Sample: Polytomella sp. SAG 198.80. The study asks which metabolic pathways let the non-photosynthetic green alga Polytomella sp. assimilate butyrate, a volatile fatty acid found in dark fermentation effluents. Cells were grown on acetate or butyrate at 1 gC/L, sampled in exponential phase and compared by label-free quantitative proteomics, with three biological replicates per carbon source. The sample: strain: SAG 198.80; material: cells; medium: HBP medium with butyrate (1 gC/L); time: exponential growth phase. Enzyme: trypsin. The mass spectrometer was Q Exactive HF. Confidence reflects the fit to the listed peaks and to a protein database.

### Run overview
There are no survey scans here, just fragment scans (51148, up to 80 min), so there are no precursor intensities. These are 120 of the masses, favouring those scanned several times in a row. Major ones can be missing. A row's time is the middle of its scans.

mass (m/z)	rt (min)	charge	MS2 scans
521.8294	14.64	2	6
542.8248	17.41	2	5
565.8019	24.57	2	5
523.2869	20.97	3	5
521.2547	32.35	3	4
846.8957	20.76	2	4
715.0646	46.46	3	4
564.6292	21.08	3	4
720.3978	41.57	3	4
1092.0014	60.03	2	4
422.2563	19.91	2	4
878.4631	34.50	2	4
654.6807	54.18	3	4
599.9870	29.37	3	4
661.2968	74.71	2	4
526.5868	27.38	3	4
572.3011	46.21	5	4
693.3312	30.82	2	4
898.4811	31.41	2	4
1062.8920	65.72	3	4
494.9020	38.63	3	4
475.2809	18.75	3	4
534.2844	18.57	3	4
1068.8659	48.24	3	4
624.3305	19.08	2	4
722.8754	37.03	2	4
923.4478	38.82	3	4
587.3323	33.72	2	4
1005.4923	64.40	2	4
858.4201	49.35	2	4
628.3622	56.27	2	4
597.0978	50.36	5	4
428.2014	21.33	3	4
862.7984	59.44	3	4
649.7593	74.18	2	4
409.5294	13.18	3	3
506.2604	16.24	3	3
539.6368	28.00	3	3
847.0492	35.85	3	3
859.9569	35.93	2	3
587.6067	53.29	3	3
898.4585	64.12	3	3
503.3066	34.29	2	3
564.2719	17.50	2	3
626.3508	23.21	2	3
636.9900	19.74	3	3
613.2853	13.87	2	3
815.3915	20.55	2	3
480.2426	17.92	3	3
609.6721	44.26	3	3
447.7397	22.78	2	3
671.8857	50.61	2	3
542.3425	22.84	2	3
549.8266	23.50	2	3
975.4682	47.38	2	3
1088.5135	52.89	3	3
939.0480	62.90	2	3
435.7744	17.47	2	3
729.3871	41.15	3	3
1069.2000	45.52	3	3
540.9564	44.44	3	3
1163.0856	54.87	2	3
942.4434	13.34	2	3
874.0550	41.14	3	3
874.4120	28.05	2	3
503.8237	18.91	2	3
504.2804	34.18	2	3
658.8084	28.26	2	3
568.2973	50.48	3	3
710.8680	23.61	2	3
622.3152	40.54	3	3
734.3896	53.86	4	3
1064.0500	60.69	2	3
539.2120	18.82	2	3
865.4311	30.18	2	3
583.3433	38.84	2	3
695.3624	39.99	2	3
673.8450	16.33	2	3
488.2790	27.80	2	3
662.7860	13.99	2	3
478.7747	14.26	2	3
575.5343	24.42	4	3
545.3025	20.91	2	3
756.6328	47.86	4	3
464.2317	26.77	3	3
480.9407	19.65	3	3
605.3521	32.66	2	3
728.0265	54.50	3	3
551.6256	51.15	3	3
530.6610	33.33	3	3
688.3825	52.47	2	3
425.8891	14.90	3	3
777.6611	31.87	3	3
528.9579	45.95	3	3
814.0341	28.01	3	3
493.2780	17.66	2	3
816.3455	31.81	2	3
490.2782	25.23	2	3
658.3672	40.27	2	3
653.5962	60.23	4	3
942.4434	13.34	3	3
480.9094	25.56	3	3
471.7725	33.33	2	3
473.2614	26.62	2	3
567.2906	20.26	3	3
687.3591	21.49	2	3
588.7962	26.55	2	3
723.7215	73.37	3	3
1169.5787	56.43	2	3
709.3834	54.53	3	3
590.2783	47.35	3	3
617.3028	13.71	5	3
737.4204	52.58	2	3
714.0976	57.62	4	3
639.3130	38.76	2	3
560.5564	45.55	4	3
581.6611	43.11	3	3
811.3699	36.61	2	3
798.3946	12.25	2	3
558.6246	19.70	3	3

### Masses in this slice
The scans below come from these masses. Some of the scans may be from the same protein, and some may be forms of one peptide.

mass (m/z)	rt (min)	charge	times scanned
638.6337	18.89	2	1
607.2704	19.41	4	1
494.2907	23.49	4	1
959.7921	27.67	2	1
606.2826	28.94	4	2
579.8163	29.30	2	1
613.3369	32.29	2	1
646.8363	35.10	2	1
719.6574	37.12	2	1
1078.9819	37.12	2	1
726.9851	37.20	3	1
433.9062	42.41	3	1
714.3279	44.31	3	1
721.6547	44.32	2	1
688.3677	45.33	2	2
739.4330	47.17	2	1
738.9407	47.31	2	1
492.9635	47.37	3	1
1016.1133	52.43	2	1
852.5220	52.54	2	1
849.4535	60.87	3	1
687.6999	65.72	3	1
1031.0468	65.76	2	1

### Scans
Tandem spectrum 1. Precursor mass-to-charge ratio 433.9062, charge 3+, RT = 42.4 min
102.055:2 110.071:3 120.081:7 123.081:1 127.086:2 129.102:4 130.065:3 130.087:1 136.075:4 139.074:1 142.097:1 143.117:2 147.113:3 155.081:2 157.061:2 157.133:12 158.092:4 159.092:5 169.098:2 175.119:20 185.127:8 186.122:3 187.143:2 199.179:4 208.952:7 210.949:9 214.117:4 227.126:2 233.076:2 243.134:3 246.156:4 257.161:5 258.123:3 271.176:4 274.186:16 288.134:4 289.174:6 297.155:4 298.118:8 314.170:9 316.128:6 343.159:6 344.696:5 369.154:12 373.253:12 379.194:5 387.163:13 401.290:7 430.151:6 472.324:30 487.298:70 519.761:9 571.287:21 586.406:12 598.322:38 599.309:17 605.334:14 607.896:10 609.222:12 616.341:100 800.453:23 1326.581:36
Plausible peptides:
1. AIEWAIENVVR - 0.99
Interpreted peaks:
102.055 2 imm. E
110.071 3 none
120.081 7 none
123.081 1 none
127.086 2 none
129.102 4 none
130.065 3 none
130.087 1 none
136.075 4 none
139.074 1 none
142.097 1 none
143.117 2 none
147.113 3 none
155.081 2 none
157.061 2 none
157.133 12 a2
158.092 4 y1-NH3
159.092 5 imm. W
169.098 2 none
175.119 20 y1
185.127 8 b2
186.122 3 int. NV-CO
187.143 2 none
199.179 4 none
208.952 7 none
210.949 9 none
214.117 4 int. NV
227.126 2 none
233.076 2 none
243.134 3 int. IE
246.156 4 none
257.161 5 y2-NH3
258.123 3 int. WA
271.176 4 none
274.186 16 y2
288.134 4 int. EW-CO
289.174 6 none
297.155 4 none
298.118 8 int. EW-H2O
314.170 9 b3
316.128 6 int. EW
343.159 6 int. ENV
344.696 5 none
369.154 12 int. EWA-H2O
373.253 12 y3
379.194 5 none
387.163 13 int. EWA
401.290 7 none
430.151 6 none
472.324 30 none
487.298 70 y4
519.761 9 none
571.287 21 b5
586.406 12 none
598.322 38 y5-H2O
599.309 17 y5-NH3
605.334 14 none
607.896 10 none
609.222 12 none
616.341 100 y5
800.453 23 y7
1326.581 36 none

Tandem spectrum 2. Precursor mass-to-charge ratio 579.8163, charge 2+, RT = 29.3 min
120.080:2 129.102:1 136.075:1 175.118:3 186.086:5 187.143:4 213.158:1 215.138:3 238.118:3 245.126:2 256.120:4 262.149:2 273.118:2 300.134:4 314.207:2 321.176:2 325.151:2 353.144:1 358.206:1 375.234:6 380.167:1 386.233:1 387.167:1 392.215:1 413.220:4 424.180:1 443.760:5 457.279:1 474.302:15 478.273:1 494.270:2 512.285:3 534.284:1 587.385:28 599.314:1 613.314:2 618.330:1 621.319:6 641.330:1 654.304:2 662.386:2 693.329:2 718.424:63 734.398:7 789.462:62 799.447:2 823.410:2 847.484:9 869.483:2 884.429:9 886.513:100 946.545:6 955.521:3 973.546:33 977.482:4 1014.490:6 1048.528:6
Plausible peptides:
1. ANSPAMLVLSR - 0.99
Interpreted peaks:
120.080 2 none
129.102 1 none
136.075 1 none
175.118 3 y1
186.086 5 b2
187.143 4 none
213.158 1 int. LV
215.138 3 none
238.118 3 none
245.126 2 a3
256.120 4 none
262.149 2 y2
273.118 2 b3
300.134 4 int. PAM
314.207 2 none
321.176 2 none
325.151 2 none
353.144 1 b4-NH3
358.206 1 y3-NH3
375.234 6 y3
380.167 1 none
386.233 1 y7-H2O^2
387.167 1 int. SPAM
392.215 1 none
413.220 4 int. PAML
424.180 1 b5-NH3
443.760 5 y8^2
457.279 1 y4-NH3
474.302 15 y4
478.273 1 y9-H2O^2
494.270 2 none
512.285 3 int. PAMLV
534.284 1 none
587.385 28 y5
599.314 1 none
613.314 2 none
618.330 1 none
621.319 6 none
641.330 1 none
654.304 2 none
662.386 2 none
693.329 2 none
718.424 63 y6
734.398 7 none
789.462 62 y7
799.447 2 none
823.410 2 none
847.484 9 none
869.483 2 y8-NH3
884.429 9 none
886.513 100 y8
946.545 6 none
955.521 3 none
973.546 33 y9
977.482 4 none
1014.490 6 none
1048.528 6 none

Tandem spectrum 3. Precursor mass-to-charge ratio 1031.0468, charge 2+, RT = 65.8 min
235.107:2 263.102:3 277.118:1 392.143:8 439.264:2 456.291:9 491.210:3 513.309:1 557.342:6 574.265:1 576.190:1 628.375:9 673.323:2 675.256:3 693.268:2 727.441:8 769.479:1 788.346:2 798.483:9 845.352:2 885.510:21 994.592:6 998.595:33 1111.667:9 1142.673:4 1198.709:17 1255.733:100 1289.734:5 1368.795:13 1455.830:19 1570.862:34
Plausible peptides:
1. DFEVDSIGSILSAVATPALR - 0.99
Interpreted peaks:
235.107 2 a2
263.102 3 b2
277.118 1 int. FE
392.143 8 b3
439.264 2 y4-NH3
456.291 9 y4
491.210 3 b4
513.309 1 none
557.342 6 y5
574.265 1 none
576.190 1 none
628.375 9 y6
673.323 2 none
675.256 3 b6-H2O
693.268 2 b6
727.441 8 y7
769.479 1 none
788.346 2 b7-H2O
798.483 9 y8
845.352 2 b8-H2O
885.510 21 y9
994.592 6 none
998.595 33 y10
1111.667 9 y11
1142.673 4 none
1198.709 17 y12
1255.733 100 y13
1289.734 5 none
1368.795 13 y14
1455.830 19 y15
1570.862 34 y16

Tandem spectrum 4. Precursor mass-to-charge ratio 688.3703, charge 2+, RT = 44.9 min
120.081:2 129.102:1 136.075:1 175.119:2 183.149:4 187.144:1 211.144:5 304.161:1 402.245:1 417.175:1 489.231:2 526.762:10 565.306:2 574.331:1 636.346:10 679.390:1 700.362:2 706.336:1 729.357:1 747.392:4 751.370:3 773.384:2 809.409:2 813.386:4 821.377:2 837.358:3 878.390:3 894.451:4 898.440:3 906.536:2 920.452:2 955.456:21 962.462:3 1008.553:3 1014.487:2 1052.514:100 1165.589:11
Plausible peptides:
1. IPIPGFDAYGIGR - 0.99
Interpreted peaks:
120.081 2 imm. F
129.102 1 none
136.075 1 imm. Y
175.119 2 y1
183.149 4 a2
187.144 1 none
211.144 5 b2
304.161 1 none
402.245 1 y4
417.175 1 int. PGFD
489.231 2 none
526.762 10 y10^2
565.306 2 y5
574.331 1 none
636.346 10 y6
679.390 1 none
700.362 2 none
706.336 1 none
729.357 1 none
747.392 4 none
751.370 3 y7
773.384 2 none
809.409 2 none
813.386 4 none
821.377 2 none
837.358 3 none
878.390 3 none
894.451 4 none
898.440 3 y8
906.536 2 none
920.452 2 none
955.456 21 y9
962.462 3 none
1008.553 3 none
1014.487 2 none
1052.514 100 y10
1165.589 11 y11

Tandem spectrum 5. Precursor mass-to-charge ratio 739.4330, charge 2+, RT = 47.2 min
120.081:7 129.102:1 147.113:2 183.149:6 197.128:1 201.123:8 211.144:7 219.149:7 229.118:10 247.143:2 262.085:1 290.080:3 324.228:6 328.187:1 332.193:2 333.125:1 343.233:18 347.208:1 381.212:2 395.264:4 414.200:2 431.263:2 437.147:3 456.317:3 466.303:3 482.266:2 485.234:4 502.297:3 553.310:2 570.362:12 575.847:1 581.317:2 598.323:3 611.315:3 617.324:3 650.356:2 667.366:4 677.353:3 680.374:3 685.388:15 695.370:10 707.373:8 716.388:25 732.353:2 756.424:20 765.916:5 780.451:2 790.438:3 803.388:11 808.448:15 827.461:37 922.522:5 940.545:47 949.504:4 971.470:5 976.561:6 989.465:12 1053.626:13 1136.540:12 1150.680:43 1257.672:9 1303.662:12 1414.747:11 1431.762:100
Plausible peptides:
1. DLVPLLAAN[Deamidated]NIPVK - 0.95
Interpreted peaks:
120.081 7 none
129.102 1 y1-H2O
147.113 2 y1
183.149 6 none
197.128 1 none
201.123 8 a2
211.144 7 none
219.149 7 none
229.118 10 b2
247.143 2 none
262.085 1 none
290.080 3 none
324.228 6 int. PLL
328.187 1 b3
332.193 2 none
333.125 1 none
343.233 18 y3
347.208 1 none
381.212 2 none
395.264 4 int. PLLA
414.200 2 int. AN[Deamidated]NI
431.263 2 none
437.147 3 none
456.317 3 y4
466.303 3 int. PLLAA
482.266 2 none
485.234 4 none
502.297 3 none
553.310 2 none
570.362 12 y5
575.847 1 y11^2
581.317 2 none
598.323 3 none
611.315 3 none
617.324 3 none
650.356 2 none
667.366 4 none
677.353 3 none
680.374 3 none
685.388 15 y6
695.370 10 none
707.373 8 none
716.388 25 none
732.353 2 none
756.424 20 y7
765.916 5 none
780.451 2 none
790.438 3 none
803.388 11 none
808.448 15 none
827.461 37 y8
922.522 5 none
940.545 47 y9
949.504 4 none
971.470 5 none
976.561 6 none
989.465 12 none
1053.626 13 y10
1136.540 12 none
1150.680 43 y11
1257.672 9 none
1303.662 12 none
1414.747 11 none
1431.762 100 none

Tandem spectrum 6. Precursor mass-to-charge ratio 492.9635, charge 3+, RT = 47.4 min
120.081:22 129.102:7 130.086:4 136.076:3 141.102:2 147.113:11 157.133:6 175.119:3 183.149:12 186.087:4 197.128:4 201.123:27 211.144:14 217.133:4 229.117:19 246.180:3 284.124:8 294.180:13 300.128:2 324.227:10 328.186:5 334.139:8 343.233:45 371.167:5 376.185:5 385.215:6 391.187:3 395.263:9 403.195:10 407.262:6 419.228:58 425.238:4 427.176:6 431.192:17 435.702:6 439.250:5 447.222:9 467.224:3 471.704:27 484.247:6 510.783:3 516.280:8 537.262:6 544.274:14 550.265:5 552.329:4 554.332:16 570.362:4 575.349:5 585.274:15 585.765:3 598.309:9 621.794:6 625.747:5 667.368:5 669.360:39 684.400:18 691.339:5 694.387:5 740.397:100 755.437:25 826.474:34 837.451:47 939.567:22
Relative to scan 5, this peptide measures about 0.98 Da lighter. Recurring here: scan 5's b2, b3, y1, y3 and y5. Moved by the same mass, divided by the ion's charge: that scan's y6 to 684.40, y7 to 755.44, y8 to 826.47, y9 to 939.57, y11^2 to 575.35.
Plausible peptides:
1. DLVPLLAANNIPVK - 0.99
Interpreted peaks:
120.081 22 none
129.102 7 y1-H2O
130.086 4 y1-NH3
136.076 3 none
141.102 2 none
147.113 11 y1
157.133 6 none
175.119 3 none
183.149 12 none
186.087 4 none
197.128 4 none
201.123 27 a2
211.144 14 none
217.133 4 none
229.117 19 b2
246.180 3 y2
284.124 8 none
294.180 13 none
300.128 2 int. ANN
324.227 10 int. PLL
328.186 5 b3
334.139 8 none
343.233 45 y3
371.167 5 int. AANN
376.185 5 none
385.215 6 none
391.187 3 none
395.263 9 int. PLLA
403.195 10 none
407.262 6 none
419.228 58 none
425.238 4 b4
427.176 6 none
431.192 17 none
435.702 6 none
439.250 5 none
447.222 9 none
467.224 3 none
471.704 27 none
484.247 6 none
510.783 3 none
516.280 8 none
537.262 6 none
544.274 14 none
550.265 5 none
552.329 4 none
554.332 16 none
570.362 4 y5
575.349 5 y11^2
585.274 15 none
585.765 3 none
598.309 9 none
621.794 6 none
625.747 5 none
667.368 5 y6-NH3
669.360 39 none
684.400 18 y6
691.339 5 none
694.387 5 none
740.397 100 none
755.437 25 y7
826.474 34 y8
837.451 47 none
939.567 22 y9
Another precursor seems to contribute: FPADFLFK/2 at m/z 492.76, with y2 294.18, y3 407.26, b4 431.19, y4 554.33, y5 669.36, b6 691.34, y6 740.40, y7 837.45

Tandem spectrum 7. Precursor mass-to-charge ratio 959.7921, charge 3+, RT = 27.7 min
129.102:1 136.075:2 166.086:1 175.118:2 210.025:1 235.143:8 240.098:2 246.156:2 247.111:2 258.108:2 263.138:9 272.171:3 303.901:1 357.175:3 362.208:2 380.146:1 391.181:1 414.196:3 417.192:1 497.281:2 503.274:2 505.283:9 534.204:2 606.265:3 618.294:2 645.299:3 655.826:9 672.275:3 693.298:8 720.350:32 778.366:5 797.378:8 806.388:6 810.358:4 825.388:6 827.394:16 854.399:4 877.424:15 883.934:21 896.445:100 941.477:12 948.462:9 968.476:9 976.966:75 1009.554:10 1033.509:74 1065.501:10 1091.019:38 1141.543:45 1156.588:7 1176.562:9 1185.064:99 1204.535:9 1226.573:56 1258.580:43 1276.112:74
Plausible peptides:
1. YVVM[Oxidation]STDLGELVDEGEDNRHKVEAR - 0.99
Interpreted peaks:
129.102 1 none
136.075 2 imm. Y
166.086 1 none
175.118 2 y1
210.025 1 none
235.143 8 a2
240.098 2 none
246.156 2 y2
247.111 2 int. VM[Oxidation]
258.108 2 none
263.138 9 b2
272.171 3 none
303.901 1 none
357.175 3 none
362.208 2 b3
380.146 1 none
391.181 1 none
414.196 3 none
417.192 1 int. STDL
497.281 2 none
503.274 2 none
505.283 9 y8^2
534.204 2 none
606.265 3 none
618.294 2 none
645.299 3 none
655.826 9 y11^2
672.275 3 none
693.298 8 none
720.350 32 y12^2
778.366 5 none
797.378 8 none
806.388 6 none
810.358 4 none
825.388 6 none
827.394 16 y14^2
854.399 4 none
877.424 15 none
883.934 21 y15^2
896.445 100 none
941.477 12 none
948.462 9 y16^2
968.476 9 none
976.966 75 y17^2
1009.554 10 y8
1033.509 74 y18^2
1065.501 10 none
1091.019 38 y19^2
1141.543 45 y20^2
1156.588 7 none
1176.562 9 y21-NH3^2
1185.064 99 y21^2
1204.535 9 none
1226.573 56 y22-CH4SO^2
1258.580 43 y22^2
1276.112 74 none

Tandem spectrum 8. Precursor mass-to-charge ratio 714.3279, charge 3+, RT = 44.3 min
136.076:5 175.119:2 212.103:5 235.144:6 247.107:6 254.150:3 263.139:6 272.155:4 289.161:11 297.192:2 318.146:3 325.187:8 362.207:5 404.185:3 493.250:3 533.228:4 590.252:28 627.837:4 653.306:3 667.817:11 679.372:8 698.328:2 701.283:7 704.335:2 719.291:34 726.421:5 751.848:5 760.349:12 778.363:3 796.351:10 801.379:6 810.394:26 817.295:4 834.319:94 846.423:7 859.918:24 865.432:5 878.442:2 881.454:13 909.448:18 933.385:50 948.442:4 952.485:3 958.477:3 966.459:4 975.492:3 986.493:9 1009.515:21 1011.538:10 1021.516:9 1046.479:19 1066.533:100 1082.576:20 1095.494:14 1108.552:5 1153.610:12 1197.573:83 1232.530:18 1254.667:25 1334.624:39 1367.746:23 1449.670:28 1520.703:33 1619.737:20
Compared with scan 7, this peptide measures about 736.39 Da lighter. Shared peaks include scan 7's b2, b3 and y1.
Plausible peptides:
1. YVVMSTDLGELVDEGEDNR - 0.99
Interpreted peaks:
136.076 5 imm. Y
175.119 2 y1
212.103 5 none
235.144 6 a2
247.107 6 none
254.150 3 none
263.139 6 b2
272.155 4 none
289.161 11 y2
297.192 2 none
318.146 3 int. VMS
325.187 8 none
362.207 5 b3
404.185 3 y3
493.250 3 b4
533.228 4 y4
590.252 28 y5
627.837 4 none
653.306 3 none
667.817 11 none
679.372 8 none
698.328 2 none
701.283 7 y6-H2O
704.335 2 none
719.291 34 y6
726.421 5 none
751.848 5 none
760.349 12 none
778.363 3 none
796.351 10 b7
801.379 6 none
810.394 26 none
817.295 4 y7-NH3
834.319 94 y7
846.423 7 none
859.918 24 none
865.432 5 none
878.442 2 none
881.454 13 none
909.448 18 b8
933.385 50 y8
948.442 4 b9-H2O
952.485 3 none
958.477 3 none
966.459 4 b9
975.492 3 none
986.493 9 none
1009.515 21 none
1011.538 10 none
1021.516 9 none
1046.479 19 y9
1066.533 100 none
1082.576 20 none
1095.494 14 b10
1108.552 5 none
1153.610 12 none
1197.573 83 none
1232.530 18 y11
1254.667 25 none
1334.624 39 none
1367.746 23 none
1449.670 28 none
1520.703 33 none
1619.737 20 none
Another precursor seems to contribute: VAGPVVVADHMGGAAMYELVR/3 at m/z 714.70, with b4 325.19, y5 679.37, y7 881.45, y8 952.49, y9 1009.52, y10 1066.53, y11 1197.57, y12 1334.62, y14 1520.70

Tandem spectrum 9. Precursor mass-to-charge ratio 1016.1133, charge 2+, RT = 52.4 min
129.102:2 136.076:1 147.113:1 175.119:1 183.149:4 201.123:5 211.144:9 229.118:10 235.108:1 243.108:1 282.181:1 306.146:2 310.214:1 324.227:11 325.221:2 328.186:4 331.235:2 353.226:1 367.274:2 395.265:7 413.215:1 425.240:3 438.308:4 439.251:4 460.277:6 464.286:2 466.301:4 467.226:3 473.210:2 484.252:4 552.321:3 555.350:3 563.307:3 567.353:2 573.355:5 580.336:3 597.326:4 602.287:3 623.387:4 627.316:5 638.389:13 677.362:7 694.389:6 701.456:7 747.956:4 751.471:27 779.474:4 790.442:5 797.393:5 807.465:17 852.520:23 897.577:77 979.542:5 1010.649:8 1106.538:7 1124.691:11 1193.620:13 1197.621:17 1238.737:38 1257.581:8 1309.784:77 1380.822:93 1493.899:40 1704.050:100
Compared with scan 6, the neutral mass is about 554.34 Da heavier. Recurring here: that scan's b2, b3, b4 and y1. Shifted by that mass: that scan's y3 to 897.58 (y8 here), y5 to 1124.69 (y10 here), y6 to 1238.74 (y11 here), y7 to 1309.78 (y12 here), y8 to 1380.82 (y13 here).
Plausible peptides:
1. DLVPLLAANNIPVKIEAIK - 0.99
Interpreted peaks:
129.102 2 y1-H2O
136.076 1 none
147.113 1 y1
175.119 1 none
183.149 4 int. PL-CO
201.123 5 a2
211.144 9 int. PL
229.118 10 b2
235.108 1 none
243.108 1 none
282.181 1 none
306.146 2 none
310.214 1 int. LVP
324.227 11 int. PLL
325.221 2 int. PVK
328.186 4 b3
331.235 2 y3
353.226 1 none
367.274 2 none
395.265 7 int. PLLA
413.215 1 int. ANNI
425.240 3 b4
438.308 4 int. IPVK
439.251 4 none
460.277 6 y4
464.286 2 none
466.301 4 int. PLLAA
467.226 3 none
473.210 2 none
484.252 4 none
552.321 3 none
555.350 3 y5-H2O
563.307 3 none
567.353 2 int. PVKIE
573.355 5 y5
580.336 3 none
597.326 4 none
602.287 3 none
623.387 4 none
627.316 5 none
638.389 13 int. PVKIEA
677.362 7 none
694.389 6 none
701.456 7 y6
747.956 4 none
751.471 27 none
779.474 4 none
790.442 5 none
797.393 5 none
807.465 17 none
852.520 23 y16^2
897.577 77 y8
979.542 5 none
1010.649 8 y9
1106.538 7 none
1124.691 11 y10
1193.620 13 none
1197.621 17 none
1238.737 38 y11
1257.581 8 none
1309.784 77 y12
1380.822 93 y13
1493.899 40 y14
1704.050 100 y16

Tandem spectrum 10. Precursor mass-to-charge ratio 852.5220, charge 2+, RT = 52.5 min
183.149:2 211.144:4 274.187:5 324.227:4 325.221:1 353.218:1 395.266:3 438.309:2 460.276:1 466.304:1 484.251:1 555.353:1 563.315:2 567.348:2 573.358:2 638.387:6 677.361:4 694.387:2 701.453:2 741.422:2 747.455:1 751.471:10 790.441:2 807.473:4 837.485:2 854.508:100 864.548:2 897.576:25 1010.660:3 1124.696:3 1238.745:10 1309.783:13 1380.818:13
Compared with scan 9, the neutral mass is about 327.18 Da lighter. Recurring here: scan 9's y5, y6, y8, y9, y10, y11, y12 and y13.
Plausible peptides:
1. PLLAANNIPVKIEAIK - 0.99
Interpreted peaks:
183.149 2 a2
211.144 4 b2
274.187 5 none
324.227 4 b3
325.221 1 int. PVK
353.218 1 none
395.266 3 b4
438.309 2 a5
460.276 1 y4
466.304 1 b5
484.251 1 none
555.353 1 y5-H2O
563.315 2 b6-NH3
567.348 2 int. PVKIE
573.358 2 y5
638.387 6 int. PVKIEA
677.361 4 b7-NH3
694.387 2 b7
701.453 2 y6
741.422 2 none
747.455 1 y14^2
751.471 10 none
790.441 2 b8-NH3
807.473 4 b8
837.485 2 none
854.508 100 none
864.548 2 none
897.576 25 y8
1010.660 3 y9
1124.696 3 y10
1238.745 10 y11
1309.783 13 y12
1380.818 13 y13

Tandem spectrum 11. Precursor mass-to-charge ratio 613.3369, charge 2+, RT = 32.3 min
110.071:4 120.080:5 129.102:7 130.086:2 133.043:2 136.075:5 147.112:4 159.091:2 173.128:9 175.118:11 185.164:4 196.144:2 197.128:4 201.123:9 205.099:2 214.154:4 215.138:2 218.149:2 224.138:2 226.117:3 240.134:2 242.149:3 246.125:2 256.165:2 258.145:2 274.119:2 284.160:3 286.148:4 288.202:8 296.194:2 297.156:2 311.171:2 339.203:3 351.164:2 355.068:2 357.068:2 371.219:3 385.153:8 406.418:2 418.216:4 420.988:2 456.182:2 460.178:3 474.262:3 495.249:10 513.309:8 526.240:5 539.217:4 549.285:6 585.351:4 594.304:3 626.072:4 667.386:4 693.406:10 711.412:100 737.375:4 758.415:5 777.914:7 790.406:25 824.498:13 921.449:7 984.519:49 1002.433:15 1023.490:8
Plausible peptides:
1. QLC[Carbamidomethyl]LPTPQLR - 0.99
Interpreted peaks:
110.071 4 none
120.080 5 none
129.102 7 none
130.086 2 none
133.043 2 imm. C(cam)
136.075 5 none
147.112 4 none
159.091 2 none
173.128 9 none
175.118 11 y1
185.164 4 none
196.144 2 none
197.128 4 none
201.123 9 none
205.099 2 none
214.154 4 a2
215.138 2 none
218.149 2 none
224.138 2 b2-H2O
226.117 3 int. PQ
240.134 2 none
242.149 3 b2
246.125 2 int. LC[Carbamidomethyl]-CO
256.165 2 none
258.145 2 none
274.119 2 int. LC[Carbamidomethyl]
284.160 3 none
286.148 4 none
288.202 8 y2
296.194 2 none
297.156 2 none
311.171 2 none
339.203 3 int. PQL
351.164 2 none
355.068 2 none
357.068 2 none
371.219 3 none
385.153 8 b3-NH3
406.418 2 none
418.216 4 none
420.988 2 none
456.182 2 none
460.178 3 none
474.262 3 none
495.249 10 none
513.309 8 y4
526.240 5 none
539.217 4 none
549.285 6 none
585.351 4 none
594.304 3 b5-H2O
626.072 4 none
667.386 4 none
693.406 10 y6-H2O
711.412 100 y6
737.375 4 none
758.415 5 none
777.914 7 none
790.406 25 none
824.498 13 y7
921.449 7 b8-NH3
984.519 49 y8
1002.433 15 none
1023.490 8 none

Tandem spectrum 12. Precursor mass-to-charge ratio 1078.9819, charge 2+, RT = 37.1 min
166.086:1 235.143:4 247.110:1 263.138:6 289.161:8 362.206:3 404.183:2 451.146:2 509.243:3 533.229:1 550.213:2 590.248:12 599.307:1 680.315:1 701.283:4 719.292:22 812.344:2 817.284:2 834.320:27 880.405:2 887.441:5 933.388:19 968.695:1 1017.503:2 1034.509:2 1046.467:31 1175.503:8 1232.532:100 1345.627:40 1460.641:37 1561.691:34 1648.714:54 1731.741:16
Relative to scan 8, the neutral mass is about 15.99 Da heavier. Recurring here: that scan's y3, y4, y5, y6, y7, y8, y9 and y11. Moved by the same mass: scan 8's b4 to 509.24, b7 to 812.34.
Plausible peptides:
1. YVVM[Oxidation]STDLGELVDEGEDNR - 0.99
Interpreted peaks:
166.086 1 none
235.143 4 a2
247.110 1 int. VM[Oxidation]
263.138 6 b2
289.161 8 y2
362.206 3 b3
404.183 2 y3
451.146 2 int. M[Oxidation]STD
509.243 3 b4
533.229 1 y4
550.213 2 none
590.248 12 y5
599.307 1 none
680.315 1 none
701.283 4 y6-H2O
719.292 22 y6
812.344 2 b7
817.284 2 y7-NH3
834.320 27 y7
880.405 2 none
887.441 5 none
933.388 19 y8
968.695 1 none
1017.503 2 none
1034.509 2 none
1046.467 31 y9
1175.503 8 y10
1232.532 100 y11
1345.627 40 y12
1460.641 37 y13
1561.691 34 y14
1648.714 54 y15
1731.741 16 none

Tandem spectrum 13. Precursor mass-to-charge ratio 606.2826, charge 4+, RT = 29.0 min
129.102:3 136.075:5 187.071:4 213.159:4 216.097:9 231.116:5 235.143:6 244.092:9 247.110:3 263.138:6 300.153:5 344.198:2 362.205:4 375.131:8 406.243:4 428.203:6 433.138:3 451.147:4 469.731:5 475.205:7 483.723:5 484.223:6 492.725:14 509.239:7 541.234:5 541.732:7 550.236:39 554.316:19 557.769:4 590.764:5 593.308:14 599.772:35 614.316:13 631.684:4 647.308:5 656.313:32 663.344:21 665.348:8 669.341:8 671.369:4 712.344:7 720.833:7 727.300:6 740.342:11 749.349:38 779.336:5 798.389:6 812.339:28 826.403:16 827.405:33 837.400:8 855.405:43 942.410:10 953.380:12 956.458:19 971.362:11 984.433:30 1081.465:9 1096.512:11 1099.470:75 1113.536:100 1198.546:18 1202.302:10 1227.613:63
Compared with scan 12, the neutral mass is about 265.15 Da heavier. Recurring here: scan 12's b2, b3, b4 and b7. Moved by the same mass: scan 12's y2 to 554.32 (y4 here), y3 to 669.34 (y5 here), y4 to 798.39 (y6 here), y5 to 855.41 (y7 here), y6 to 984.43 (y8 here).
Plausible peptides:
1. YVVM[Oxidation]STDLGELVDEGEDNRHK - 0.99
Interpreted peaks:
129.102 3 y1-H2O
136.075 5 imm. Y
187.071 4 int. GE
213.159 4 int. LV
216.097 9 none
231.116 5 none
235.143 6 a2
244.092 9 none
247.110 3 int. VM[Oxidation]
263.138 6 b2
300.153 5 int. LGE
344.198 2 b3-H2O
362.205 4 b3
375.131 8 none
406.243 4 none
428.203 6 y7^2
433.138 3 none
451.147 4 int. M[Oxidation]STD
469.731 5 none
475.205 7 none
483.723 5 y8-H2O^2
484.223 6 y8-NH3^2
492.725 14 y8^2
509.239 7 b4
541.234 5 y9-H2O^2
541.732 7 y9-NH3^2
550.236 39 y9^2
554.316 19 y4
557.769 4 none
590.764 5 y10-H2O^2
593.308 14 none
599.772 35 y10^2
614.316 13 none
631.684 4 none
647.308 5 y11-H2O^2
656.313 32 y11^2
663.344 21 none
665.348 8 none
669.341 8 y5
671.369 4 none
712.344 7 none
720.833 7 y12^2
727.300 6 none
740.342 11 y13-H2O^2
749.349 38 y13^2
779.336 5 none
798.389 6 y6
812.339 28 b7
826.403 16 none
827.405 33 none
837.400 8 y7-H2O
855.405 43 y7
942.410 10 none
953.380 12 none
956.458 19 none
971.362 11 none
984.433 30 y8
1081.465 9 y9-H2O
1096.512 11 none
1099.470 75 y9
1113.536 100 none
1198.546 18 y10
1202.302 10 none
1227.613 63 none

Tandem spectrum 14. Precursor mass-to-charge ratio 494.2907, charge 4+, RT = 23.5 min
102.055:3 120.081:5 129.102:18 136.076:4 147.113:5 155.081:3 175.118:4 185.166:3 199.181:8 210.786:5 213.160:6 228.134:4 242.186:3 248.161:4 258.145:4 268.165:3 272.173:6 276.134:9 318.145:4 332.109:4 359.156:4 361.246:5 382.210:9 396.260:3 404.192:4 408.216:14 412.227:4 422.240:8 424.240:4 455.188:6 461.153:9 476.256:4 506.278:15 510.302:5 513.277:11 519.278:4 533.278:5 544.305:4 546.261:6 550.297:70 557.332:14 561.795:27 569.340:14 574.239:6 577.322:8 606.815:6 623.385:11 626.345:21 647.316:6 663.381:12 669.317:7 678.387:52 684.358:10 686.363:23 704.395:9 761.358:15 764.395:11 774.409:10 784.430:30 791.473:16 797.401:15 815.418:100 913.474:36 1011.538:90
Plausible peptides:
1. LKPGINLVQPVHTTDLTK - 0.99
Interpreted peaks:
102.055 3 none
120.081 5 none
129.102 18 y1-H2O
136.076 4 none
147.113 5 y1
155.081 3 none
175.118 4 none
185.166 3 none
199.181 8 none
210.786 5 none
213.160 6 none
228.134 4 none
242.186 3 b2
248.161 4 y2
258.145 4 none
268.165 3 int. PGI
272.173 6 none
276.134 9 none
318.145 4 none
332.109 4 none
359.156 4 none
361.246 5 y3
382.210 9 int. PGIN
396.260 3 b4
404.192 4 none
408.216 14 y7^2
412.227 4 none
422.240 8 none
424.240 4 none
455.188 6 int. HTTD
461.153 9 none
476.256 4 none
506.278 15 y9^2
510.302 5 none
513.277 11 none
519.278 4 none
533.278 5 none
544.305 4 none
546.261 6 none
550.297 70 none
557.332 14 none
561.795 27 y10-NH3^2
569.340 14 none
574.239 6 none
577.322 8 y5
606.815 6 none
623.385 11 b6
626.345 21 none
647.316 6 none
663.381 12 none
669.317 7 none
678.387 52 none
684.358 10 none
686.363 23 none
704.395 9 none
761.358 15 none
764.395 11 none
774.409 10 none
784.430 30 none
791.473 16 none
797.401 15 y7-H2O
815.418 100 y7
913.474 36 none
1011.538 90 y9

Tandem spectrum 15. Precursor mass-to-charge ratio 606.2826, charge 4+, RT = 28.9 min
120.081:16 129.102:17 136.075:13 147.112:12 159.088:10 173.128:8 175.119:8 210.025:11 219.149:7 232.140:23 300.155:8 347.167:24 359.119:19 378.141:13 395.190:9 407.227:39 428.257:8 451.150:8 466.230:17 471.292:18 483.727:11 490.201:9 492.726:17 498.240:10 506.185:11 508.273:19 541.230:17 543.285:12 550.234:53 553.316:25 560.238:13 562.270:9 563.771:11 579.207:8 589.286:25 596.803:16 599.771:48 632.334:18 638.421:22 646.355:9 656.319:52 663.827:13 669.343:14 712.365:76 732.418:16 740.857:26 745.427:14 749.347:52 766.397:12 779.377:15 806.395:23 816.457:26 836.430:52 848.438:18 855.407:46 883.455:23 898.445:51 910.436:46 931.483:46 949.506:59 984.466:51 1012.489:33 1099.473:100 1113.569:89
Same precursor as scan 13 and at about the same time. Shared peaks include that scan's y5, y7, y8^2, y9, y9^2, y10^2, y11^2 and y13^2.
Plausible peptides:
1. YVVM[Oxidation]STDLGELVDEGEDNRHK - 0.90
Interpreted peaks:
120.081 16 none
129.102 17 y1-H2O
136.075 13 imm. Y
147.112 12 y1
159.088 10 none
173.128 8 none
175.119 8 none
210.025 11 none
219.149 7 none
232.140 23 none
300.155 8 int. LGE
347.167 24 none
359.119 19 int. EDN
378.141 13 none
395.190 9 none
407.227 39 none
428.257 8 none
451.150 8 int. M[Oxidation]STD
466.230 17 none
471.292 18 none
483.727 11 y8-H2O^2
490.201 9 none
492.726 17 y8^2
498.240 10 none
506.185 11 none
508.273 19 none
541.230 17 y9-H2O^2
543.285 12 none
550.234 53 y9^2
553.316 25 none
560.238 13 none
562.270 9 none
563.771 11 none
579.207 8 none
589.286 25 none
596.803 16 none
599.771 48 y10^2
632.334 18 none
638.421 22 none
646.355 9 none
656.319 52 y11^2
663.827 13 none
669.343 14 y5
712.365 76 none
732.418 16 none
740.857 26 none
745.427 14 none
749.347 52 y13^2
766.397 12 none
779.377 15 none
806.395 23 none
816.457 26 none
836.430 52 none
848.438 18 none
855.407 46 y7
883.455 23 none
898.445 51 none
910.436 46 none
931.483 46 none
949.506 59 none
984.466 51 y8
1012.489 33 none
1099.473 100 y9
1113.569 89 none

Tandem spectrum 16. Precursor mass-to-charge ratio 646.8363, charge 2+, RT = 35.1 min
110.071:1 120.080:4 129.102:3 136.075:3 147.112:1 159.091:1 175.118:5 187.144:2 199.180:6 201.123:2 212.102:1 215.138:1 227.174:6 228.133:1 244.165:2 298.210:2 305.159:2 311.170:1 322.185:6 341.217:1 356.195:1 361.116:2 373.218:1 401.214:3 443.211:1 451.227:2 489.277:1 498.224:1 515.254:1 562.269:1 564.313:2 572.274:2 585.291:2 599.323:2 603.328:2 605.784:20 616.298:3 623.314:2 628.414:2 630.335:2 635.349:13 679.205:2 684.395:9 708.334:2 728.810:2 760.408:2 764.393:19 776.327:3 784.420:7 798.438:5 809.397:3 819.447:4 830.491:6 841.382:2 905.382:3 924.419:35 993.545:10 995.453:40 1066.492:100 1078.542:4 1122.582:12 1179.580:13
Plausible peptides:
1. ILAAC[Carbamidomethyl]EALEFR - 0.99
Interpreted peaks:
110.071 1 none
120.080 4 imm. F
129.102 3 none
136.075 3 none
147.112 1 none
159.091 1 none
175.118 5 y1
187.144 2 none
199.180 6 a2
201.123 2 none
212.102 1 none
215.138 1 none
227.174 6 b2
228.133 1 none
244.165 2 none
298.210 2 b3
305.159 2 y2-NH3
311.170 1 none
322.185 6 y2
341.217 1 none
356.195 1 none
361.116 2 int. AC[Carbamidomethyl]E
373.218 1 none
401.214 3 none
443.211 1 int. EALE
451.227 2 y3
489.277 1 none
498.224 1 none
515.254 1 none
562.269 1 none
564.313 2 y4
572.274 2 none
585.291 2 none
599.323 2 none
603.328 2 none
605.784 20 none
616.298 3 none
623.314 2 none
628.414 2 none
630.335 2 none
635.349 13 y5
679.205 2 none
684.395 9 none
708.334 2 none
728.810 2 none
760.408 2 none
764.393 19 y6
776.327 3 none
784.420 7 none
798.438 5 none
809.397 3 none
819.447 4 none
830.491 6 none
841.382 2 none
905.382 3 none
924.419 35 y7
993.545 10 none
995.453 40 y8
1066.492 100 y9
1078.542 4 none
1122.582 12 none
1179.580 13 y10

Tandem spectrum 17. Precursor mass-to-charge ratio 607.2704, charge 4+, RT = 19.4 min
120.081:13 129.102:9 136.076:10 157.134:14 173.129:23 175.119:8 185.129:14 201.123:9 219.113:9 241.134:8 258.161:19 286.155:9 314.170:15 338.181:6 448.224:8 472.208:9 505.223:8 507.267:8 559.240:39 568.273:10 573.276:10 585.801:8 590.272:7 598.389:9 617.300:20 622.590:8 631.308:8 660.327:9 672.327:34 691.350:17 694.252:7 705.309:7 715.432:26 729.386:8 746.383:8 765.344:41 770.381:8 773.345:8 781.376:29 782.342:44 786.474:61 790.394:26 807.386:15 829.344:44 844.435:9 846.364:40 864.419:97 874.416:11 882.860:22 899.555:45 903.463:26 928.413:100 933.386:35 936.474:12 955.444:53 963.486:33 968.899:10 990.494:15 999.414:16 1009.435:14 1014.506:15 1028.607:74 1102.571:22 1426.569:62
Plausible peptides:
1. SIFAAATGGSHGSASDYC[Propionamide]LSHC[Carbamidomethyl]R - 0.90
Interpreted peaks:
120.081 13 imm. F
129.102 9 none
136.076 10 imm. Y
157.134 14 none
173.129 23 a2
175.119 8 y1
185.129 14 none
201.123 9 b2
219.113 9 none
241.134 8 none
258.161 19 none
286.155 9 none
314.170 15 none
338.181 6 int. LSH
448.224 8 none
472.208 9 y3
505.223 8 y7^2
507.267 8 none
559.240 39 y4
568.273 10 none
573.276 10 none
585.801 8 none
590.272 7 none
598.389 9 none
617.300 20 none
622.590 8 y17^3
631.308 8 none
660.327 9 none
672.327 34 y5
691.350 17 none
694.252 7 none
705.309 7 none
715.432 26 none
729.386 8 none
746.383 8 none
765.344 41 none
770.381 8 none
773.345 8 none
781.376 29 none
782.342 44 none
786.474 61 none
790.394 26 none
807.386 15 none
829.344 44 y6-NH3
844.435 9 none
846.364 40 y6
864.419 97 none
874.416 11 none
882.860 22 y16^2
899.555 45 none
903.463 26 none
928.413 100 none
933.386 35 y17^2
936.474 12 none
955.444 53 none
963.486 33 none
968.899 10 y18^2
990.494 15 none
999.414 16 none
1009.435 14 y7
1014.506 15 none
1028.607 74 none
1102.571 22 none
1426.569 62 y12

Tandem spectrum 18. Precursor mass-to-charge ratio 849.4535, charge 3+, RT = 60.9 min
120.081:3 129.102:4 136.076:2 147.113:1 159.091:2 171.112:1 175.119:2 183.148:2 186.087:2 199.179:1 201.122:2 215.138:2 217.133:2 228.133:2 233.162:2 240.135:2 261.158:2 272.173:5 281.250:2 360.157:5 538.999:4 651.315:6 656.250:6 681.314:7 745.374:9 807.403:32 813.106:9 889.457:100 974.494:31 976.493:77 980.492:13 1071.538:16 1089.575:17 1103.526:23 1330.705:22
Plausible peptides:
1. ELKPFDPFEILQLSPGASTSEIK - 0.90
Interpreted peaks:
120.081 3 imm. F
129.102 4 y1-H2O
136.076 2 none
147.113 1 y1
159.091 2 none
171.112 1 none
175.119 2 none
183.148 2 none
186.087 2 none
199.179 1 none
201.122 2 int. LS
215.138 2 a2
217.133 2 none
228.133 2 none
233.162 2 none
240.135 2 none
261.158 2 none
272.173 5 none
281.250 2 none
360.157 5 none
538.999 4 none
651.315 6 none
656.250 6 none
681.314 7 none
745.374 9 none
807.403 32 none
813.106 9 none
889.457 100 y9
974.494 31 b8
976.493 77 y10
980.492 13 none
1071.538 16 none
1089.575 17 y11
1103.526 23 b9
1330.705 22 y13

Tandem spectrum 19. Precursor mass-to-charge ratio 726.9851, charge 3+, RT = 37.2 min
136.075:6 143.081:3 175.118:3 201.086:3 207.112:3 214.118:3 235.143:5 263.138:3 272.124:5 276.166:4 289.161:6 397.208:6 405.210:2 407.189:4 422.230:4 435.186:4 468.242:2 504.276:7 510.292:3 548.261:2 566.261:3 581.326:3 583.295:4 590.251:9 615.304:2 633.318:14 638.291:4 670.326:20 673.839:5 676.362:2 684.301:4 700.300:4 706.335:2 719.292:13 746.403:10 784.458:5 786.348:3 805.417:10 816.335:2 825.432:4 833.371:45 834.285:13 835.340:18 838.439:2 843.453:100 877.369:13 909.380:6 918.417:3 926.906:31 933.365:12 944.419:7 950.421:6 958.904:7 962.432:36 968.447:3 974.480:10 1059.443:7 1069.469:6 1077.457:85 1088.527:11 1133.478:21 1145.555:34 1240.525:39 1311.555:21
Plausible peptides:
1. YVVM[Oxidation]STDLGELVDEGEDNR with a sodium ion in place of a proton (+21.982 Da); the site is not settled - 0.40
Interpreted peaks:
136.075 6 imm. Y
143.081 3 none
175.118 3 y1
201.086 3 none
207.112 3 none
214.118 3 none
235.143 5 a2
263.138 3 b2
272.124 5 none
276.166 4 none
289.161 6 y2
397.208 6 none
405.210 2 none
407.189 4 none
422.230 4 none
435.186 4 none
468.242 2 none
504.276 7 none
510.292 3 none
548.261 2 none
566.261 3 none
581.326 3 none
583.295 4 none
590.251 9 y5
615.304 2 none
633.318 14 b6-CH4SO
638.291 4 none
670.326 20 none
673.839 5 none
676.362 2 none
684.301 4 y12^2
700.300 4 none
706.335 2 none
719.292 13 y6
746.403 10 none
784.458 5 none
786.348 3 none
805.417 10 none
816.335 2 none
825.432 4 none
833.371 45 none
834.285 13 none
835.340 18 none
838.439 2 none
843.453 100 none
877.369 13 y16-CH4SO^2
909.380 6 y16^2
918.417 3 none
926.906 31 y17-CH4SO^2
933.365 12 none
944.419 7 none
950.421 6 none
958.904 7 y17^2
962.432 36 none
968.447 3 none
974.480 10 none
1059.443 7 none
1069.469 6 none
1077.457 85 none
1088.527 11 none
1133.478 21 b10
1145.555 34 none
1240.525 39 none
1311.555 21 none

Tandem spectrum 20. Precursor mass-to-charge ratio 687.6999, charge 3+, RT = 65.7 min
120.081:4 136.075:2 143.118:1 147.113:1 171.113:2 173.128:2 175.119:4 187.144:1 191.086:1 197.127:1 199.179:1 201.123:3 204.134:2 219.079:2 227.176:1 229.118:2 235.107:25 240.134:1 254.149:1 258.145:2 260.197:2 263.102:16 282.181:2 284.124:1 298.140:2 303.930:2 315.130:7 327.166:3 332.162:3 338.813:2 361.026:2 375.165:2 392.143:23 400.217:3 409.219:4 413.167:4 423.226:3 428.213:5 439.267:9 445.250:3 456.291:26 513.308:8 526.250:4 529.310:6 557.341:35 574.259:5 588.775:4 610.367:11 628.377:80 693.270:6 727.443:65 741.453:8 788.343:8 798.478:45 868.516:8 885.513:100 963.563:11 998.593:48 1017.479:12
Same neutral mass as scan 3, in a different charge state and at about the same time. Shared peaks include that scan's b6, y4, y5, y6, y7, y8, y9 and y10.
Plausible peptides:
1. DFEVDSIGSILSAVATPALR - 0.99
Interpreted peaks:
120.081 4 imm. F
136.075 2 none
143.118 1 int. IG-CO
147.113 1 none
171.113 2 int. IG
173.128 2 int. SI-CO
175.119 4 y1
187.144 1 none
191.086 1 none
197.127 1 none
199.179 1 int. IL-CO
201.123 3 int. SI
204.134 2 none
219.079 2 none
227.176 1 int. IL
229.118 2 int. EV
235.107 25 a2
240.134 1 int. SIG-H2O
254.149 1 none
258.145 2 int. SIG
260.197 2 none
263.102 16 b2
282.181 2 int. PAL
284.124 1 none
298.140 2 none
303.930 2 none
315.130 7 none
327.166 3 none
332.162 3 none
338.813 2 none
361.026 2 none
375.165 2 none
392.143 23 b3
400.217 3 none
409.219 4 none
413.167 4 none
423.226 3 none
428.213 5 none
439.267 9 y4-NH3
445.250 3 none
456.291 26 y4
513.308 8 none
526.250 4 none
529.310 6 none
557.341 35 y5
574.259 5 none
588.775 4 none
610.367 11 y6-H2O
628.377 80 y6
693.270 6 b6
727.443 65 y7
741.453 8 none
788.343 8 b7-H2O
798.478 45 y8
868.516 8 none
885.513 100 y9
963.563 11 none
998.593 48 y10
1017.479 12 none

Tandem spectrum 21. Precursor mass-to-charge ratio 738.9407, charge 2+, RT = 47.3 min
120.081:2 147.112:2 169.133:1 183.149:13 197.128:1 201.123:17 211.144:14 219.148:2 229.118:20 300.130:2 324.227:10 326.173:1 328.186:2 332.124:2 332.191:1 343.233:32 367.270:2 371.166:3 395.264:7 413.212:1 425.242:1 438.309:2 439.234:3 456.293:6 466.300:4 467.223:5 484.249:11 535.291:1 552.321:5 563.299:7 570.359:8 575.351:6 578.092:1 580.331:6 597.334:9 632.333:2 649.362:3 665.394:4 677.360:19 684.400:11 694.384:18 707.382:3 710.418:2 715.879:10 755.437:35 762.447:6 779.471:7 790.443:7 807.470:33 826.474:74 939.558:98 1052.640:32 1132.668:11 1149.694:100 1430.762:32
Same neutral mass as scan 6, in a different charge state and at about the same time. The peaks in common include that scan's y1, y3, y5, y6, y7, y8, y9 and y11^2.
Plausible peptides:
1. DLVPLLAANNIPVK - 0.99
Interpreted peaks:
120.081 2 none
147.112 2 y1
169.133 1 int. VP-CO
183.149 13 int. PL-CO
197.128 1 int. VP
201.123 17 a2
211.144 14 int. PL
219.148 2 none
229.118 20 b2
300.130 2 int. ANN
324.227 10 int. PLL
326.173 1 none
328.186 2 b3
332.124 2 none
332.191 1 none
343.233 32 y3
367.270 2 none
371.166 3 int. AANN
395.264 7 int. PLLA
413.212 1 int. ANNI
425.242 1 b4
438.309 2 y4-H2O
439.234 3 none
456.293 6 none
466.300 4 int. PLLAA
467.223 5 none
484.249 11 none
535.291 1 none
552.321 5 none
563.299 7 none
570.359 8 y5
575.351 6 y11^2
578.092 1 none
580.331 6 none
597.334 9 none
632.333 2 none
649.362 3 none
665.394 4 none
677.360 19 none
684.400 11 y6
694.384 18 none
707.382 3 none
710.418 2 none
715.879 10 none
755.437 35 y7
762.447 6 none
779.471 7 none
790.443 7 none
807.470 33 none
826.474 74 y8
939.558 98 y9
1052.640 32 y10
1132.668 11 y11-NH3
1149.694 100 y11
1430.762 32 none

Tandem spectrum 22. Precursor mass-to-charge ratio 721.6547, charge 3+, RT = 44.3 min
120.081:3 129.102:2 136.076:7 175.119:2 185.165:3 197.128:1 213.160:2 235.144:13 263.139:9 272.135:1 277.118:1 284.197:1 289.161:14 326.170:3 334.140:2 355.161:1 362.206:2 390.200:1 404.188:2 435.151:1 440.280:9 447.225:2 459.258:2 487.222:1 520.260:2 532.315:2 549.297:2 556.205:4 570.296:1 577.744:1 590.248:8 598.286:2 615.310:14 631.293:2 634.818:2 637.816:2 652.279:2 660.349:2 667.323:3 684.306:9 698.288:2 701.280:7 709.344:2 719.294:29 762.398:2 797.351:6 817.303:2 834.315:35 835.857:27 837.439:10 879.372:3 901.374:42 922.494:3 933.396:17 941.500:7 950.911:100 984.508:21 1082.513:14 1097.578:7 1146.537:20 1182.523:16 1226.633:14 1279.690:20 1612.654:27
Against scan 8, the neutral mass is about 21.98 Da heavier. Shared peaks include scan 8's b3, y1, y2, y3, y5, y6, y7 and y8.
Plausible peptides:
1. YVVMSTDLGELVDEGEDNR and a sodium ion in place of a proton (+21.982 Da), position not fixed by the fragments - 0.90
Interpreted peaks:
120.081 3 none
129.102 2 none
136.076 7 imm. Y
175.119 2 y1
185.165 3 int. LV-CO
197.128 1 none
213.160 2 int. LV
235.144 13 a2
263.139 9 b2
272.135 1 y2-NH3
277.118 1 none
284.197 1 none
289.161 14 y2
326.170 3 none
334.140 2 none
355.161 1 none
362.206 2 b3
390.200 1 none
404.188 2 y3
435.151 1 int. MSTD
440.280 9 none
447.225 2 none
459.258 2 none
487.222 1 none
520.260 2 none
532.315 2 none
549.297 2 none
556.205 4 none
570.296 1 none
577.744 1 none
590.248 8 y5
598.286 2 none
615.310 14 none
631.293 2 none
634.818 2 none
637.816 2 none
652.279 2 none
660.349 2 none
667.323 3 none
684.306 9 y12^2
698.288 2 none
701.280 7 y6-H2O
709.344 2 none
719.294 29 y6
762.398 2 none
797.351 6 none
817.303 2 none
834.315 35 y7
835.857 27 y15^2
837.439 10 none
879.372 3 none
901.374 42 y16^2
922.494 3 none
933.396 17 y8
941.500 7 none
950.911 100 y17^2
984.508 21 none
1082.513 14 none
1097.578 7 none
1146.537 20 none
1182.523 16 none
1226.633 14 none
1279.690 20 none
1612.654 27 none

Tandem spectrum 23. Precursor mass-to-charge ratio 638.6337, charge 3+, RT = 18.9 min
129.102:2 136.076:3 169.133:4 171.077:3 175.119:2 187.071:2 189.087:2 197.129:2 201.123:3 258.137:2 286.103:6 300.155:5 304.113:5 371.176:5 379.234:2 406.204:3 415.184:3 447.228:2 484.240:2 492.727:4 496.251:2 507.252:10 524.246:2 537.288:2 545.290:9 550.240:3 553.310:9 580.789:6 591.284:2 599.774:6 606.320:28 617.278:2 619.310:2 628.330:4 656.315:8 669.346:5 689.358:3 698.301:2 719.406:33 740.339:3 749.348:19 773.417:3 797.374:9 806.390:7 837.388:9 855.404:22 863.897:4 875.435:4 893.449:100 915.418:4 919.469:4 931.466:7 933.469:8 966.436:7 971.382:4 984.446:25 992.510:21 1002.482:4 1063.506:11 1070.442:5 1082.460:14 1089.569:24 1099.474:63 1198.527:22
Relative to scan 13, the neutral mass is about 508.22 Da lighter. Shared peaks include scan 13's y7, y8, y8^2, y9, y9^2, y10^2, y11^2 and y13^2. Moved by the same mass: scan 13's b7 to 304.11 (b3 here).
Plausible peptides:
1. STDLGELVDEGEDNRHK - 0.99
Interpreted peaks:
129.102 2 y1-H2O
136.076 3 none
169.133 4 none
171.077 3 b2-H2O
175.119 2 none
187.071 2 none
189.087 2 b2
197.129 2 none
201.123 3 none
258.137 2 none
286.103 6 b3-H2O
300.155 5 int. LGE
304.113 5 b3
371.176 5 none
379.234 2 none
406.204 3 none
415.184 3 int. DLGE
447.228 2 none
484.240 2 none
492.727 4 y8^2
496.251 2 none
507.252 10 none
524.246 2 none
537.288 2 y4-NH3
545.290 9 none
550.240 3 y9^2
553.310 9 none
580.789 6 none
591.284 2 none
599.774 6 y10^2
606.320 28 none
617.278 2 none
619.310 2 none
628.330 4 none
656.315 8 y11^2
669.346 5 y5
689.358 3 none
698.301 2 none
719.406 33 none
740.339 3 y13-H2O^2
749.348 19 y13^2
773.417 3 none
797.374 9 y14-NH3^2
806.390 7 none
837.388 9 y7-H2O
855.404 22 y7
863.897 4 none
875.435 4 none
893.449 100 none
915.418 4 none
919.469 4 none
931.466 7 none
933.469 8 none
966.436 7 y8-H2O
971.382 4 none
984.446 25 y8
992.510 21 none
1002.482 4 none
1063.506 11 none
1070.442 5 none
1082.460 14 none
1089.569 24 none
1099.474 63 y9
1198.527 22 none

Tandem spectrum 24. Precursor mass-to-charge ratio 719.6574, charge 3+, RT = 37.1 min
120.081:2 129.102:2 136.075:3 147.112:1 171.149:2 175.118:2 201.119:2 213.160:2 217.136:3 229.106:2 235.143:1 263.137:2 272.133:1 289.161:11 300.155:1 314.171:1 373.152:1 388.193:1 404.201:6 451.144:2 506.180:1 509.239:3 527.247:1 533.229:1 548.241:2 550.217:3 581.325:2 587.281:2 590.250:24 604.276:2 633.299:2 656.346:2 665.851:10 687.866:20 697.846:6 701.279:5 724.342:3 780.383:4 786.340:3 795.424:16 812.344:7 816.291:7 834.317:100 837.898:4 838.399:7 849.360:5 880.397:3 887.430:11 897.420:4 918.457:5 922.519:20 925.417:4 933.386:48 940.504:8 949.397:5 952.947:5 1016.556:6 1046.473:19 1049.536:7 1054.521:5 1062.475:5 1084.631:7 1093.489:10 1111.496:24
The same neutral mass as scan 12, at another charge and at about the same time. Shared peaks include scan 12's b4, b7, y2, y4, y5, y7, y8 and y9.
Plausible peptides:
1. YVVM[Oxidation]STDLGELVDEGEDNR - 0.99
Interpreted peaks:
120.081 2 none
129.102 2 none
136.075 3 imm. Y
147.112 1 none
171.149 2 none
175.118 2 y1
201.119 2 none
213.160 2 int. LV
217.136 3 none
229.106 2 none
235.143 1 a2
263.137 2 b2
272.133 1 y2-NH3
289.161 11 y2
300.155 1 int. LGE
314.171 1 none
373.152 1 none
388.193 1 none
404.201 6 none
451.144 2 int. M[Oxidation]STD
506.180 1 none
509.239 3 b4
527.247 1 none
533.229 1 y4
548.241 2 none
550.217 3 none
581.325 2 none
587.281 2 none
590.250 24 y5
604.276 2 none
633.299 2 none
656.346 2 none
665.851 10 none
687.866 20 none
697.846 6 none
701.279 5 y6-H2O
724.342 3 none
780.383 4 none
786.340 3 none
795.424 16 none
812.344 7 b7
816.291 7 none
834.317 100 y7
837.898 4 none
838.399 7 none
849.360 5 none
880.397 3 none
887.430 11 none
897.420 4 none
918.457 5 b9-CH4SO
922.519 20 none
925.417 4 none
933.386 48 y8
940.504 8 none
949.397 5 none
952.947 5 none
1016.556 6 none
1046.473 19 y9
1049.536 7 none
1054.521 5 none
1062.475 5 none
1084.631 7 none
1093.489 10 b10-H2O
1111.496 24 b10

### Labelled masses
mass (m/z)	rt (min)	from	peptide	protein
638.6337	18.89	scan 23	STDLGELVDEGEDNRHK	UspA domain-containing protein (A0A7S0VC41)
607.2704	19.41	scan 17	SIFAAATGGSHGSASDYC[Propionamide]LSHC[Carbamidomethyl]R	UspA domain-containing protein (A0A7S0VC41)
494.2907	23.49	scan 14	LKPGINLVQPVHTTDLTK	Uncharacterized protein (A0A7S0VWS2)
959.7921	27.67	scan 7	YVVM[Oxidation]STDLGELVDEGEDNRHKVEAR	UspA domain-containing protein (A0A7S0VC41)
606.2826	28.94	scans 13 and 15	YVVM[Oxidation]STDLGELVDEGEDNRHK	UspA domain-containing protein (A0A7S0VC41)
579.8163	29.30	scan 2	ANSPAMLVLSR	UspA domain-containing protein (A0A7S0VC41)
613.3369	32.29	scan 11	QLC[Carbamidomethyl]LPTPQLR	Nucleoside phosphorylase domain-containing protein (A0A7S0Y7R1)
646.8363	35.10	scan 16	ILAAC[Carbamidomethyl]EALEFR	Uncharacterized protein (A0A7S0VWS2)
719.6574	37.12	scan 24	YVVM[Oxidation]STDLGELVDEGEDNR	UspA domain-containing protein (A0A7S0VC41)
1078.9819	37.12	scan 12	YVVM[Oxidation]STDLGELVDEGEDNR	UspA domain-containing protein (A0A7S0VC41)
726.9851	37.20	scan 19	YVVM[Oxidation]STDLGELVDEGEDNR with a sodium ion in place of a proton (+21.982 Da) (unlocalised) (only a guess)	UspA domain-containing protein (A0A7S0VC41), if the peptide is right
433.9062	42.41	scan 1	AIEWAIENVVR	UspA domain-containing protein (A0A7S0VC41)
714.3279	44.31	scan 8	YVVMSTDLGELVDEGEDNR	UspA domain-containing protein (A0A7S0VC41)
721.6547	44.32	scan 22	YVVMSTDLGELVDEGEDNR and a sodium ion in place of a proton (+21.982 Da), position not fixed by the fragments	UspA domain-containing protein (A0A7S0VC41)
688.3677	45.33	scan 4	IPIPGFDAYGIGR	Nucleoside phosphorylase domain-containing protein (A0A7S0Y7R1)
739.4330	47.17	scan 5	DLVPLLAAN[Deamidated]NIPVK	UspA domain-containing protein (A0A7S0VC41)
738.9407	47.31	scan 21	DLVPLLAANNIPVK	UspA domain-containing protein (A0A7S0VC41)
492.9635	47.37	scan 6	DLVPLLAANNIPVK	UspA domain-containing protein (A0A7S0VC41)
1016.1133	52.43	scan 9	DLVPLLAANNIPVKIEAIK	UspA domain-containing protein (A0A7S0VC41)
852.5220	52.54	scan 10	PLLAANNIPVKIEAIK	UspA domain-containing protein (A0A7S0VC41)
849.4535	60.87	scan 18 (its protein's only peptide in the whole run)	ELKPFDPFEILQLSPGASTSEIK	J domain-containing protein (A0A7S0YEK2) (rests on one peptide)
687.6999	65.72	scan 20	DFEVDSIGSILSAVATPALR	Uncharacterized protein (A0A7S0VWS2)
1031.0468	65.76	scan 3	DFEVDSIGSILSAVATPALR	Uncharacterized protein (A0A7S0VWS2)

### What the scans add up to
- Scans 1, 2, 5, 6, 7, 8, 9, 10, 12, 13, 15, 17, 21, 22, 23 and 24: 10 peptides of UspA domain-containing protein (PPAR00522_LOCUS14004, A0A7S0VC41, Polytomella parva). These scans cover residues 18-28, 44-68, 76-94, 110-120 and 133-155 of its 165 residues. Scan 19 may belong here too.
- Scans 3, 14, 16 and 20: 3 peptides of Uncharacterized protein (PPAR00522_LOCUS21968, A0A7S0VWS2, Polytomella parva). These scans cover residues 58-75, 372-391 and 433-443 of its 527 residues.
- Scans 4 and 11: 2 peptides of Nucleoside phosphorylase domain-containing protein (PPAR00522_LOCUS1252, A0A7S0Y7R1, Polytomella parva). These scans cover residues 125-147 of its 256 residues.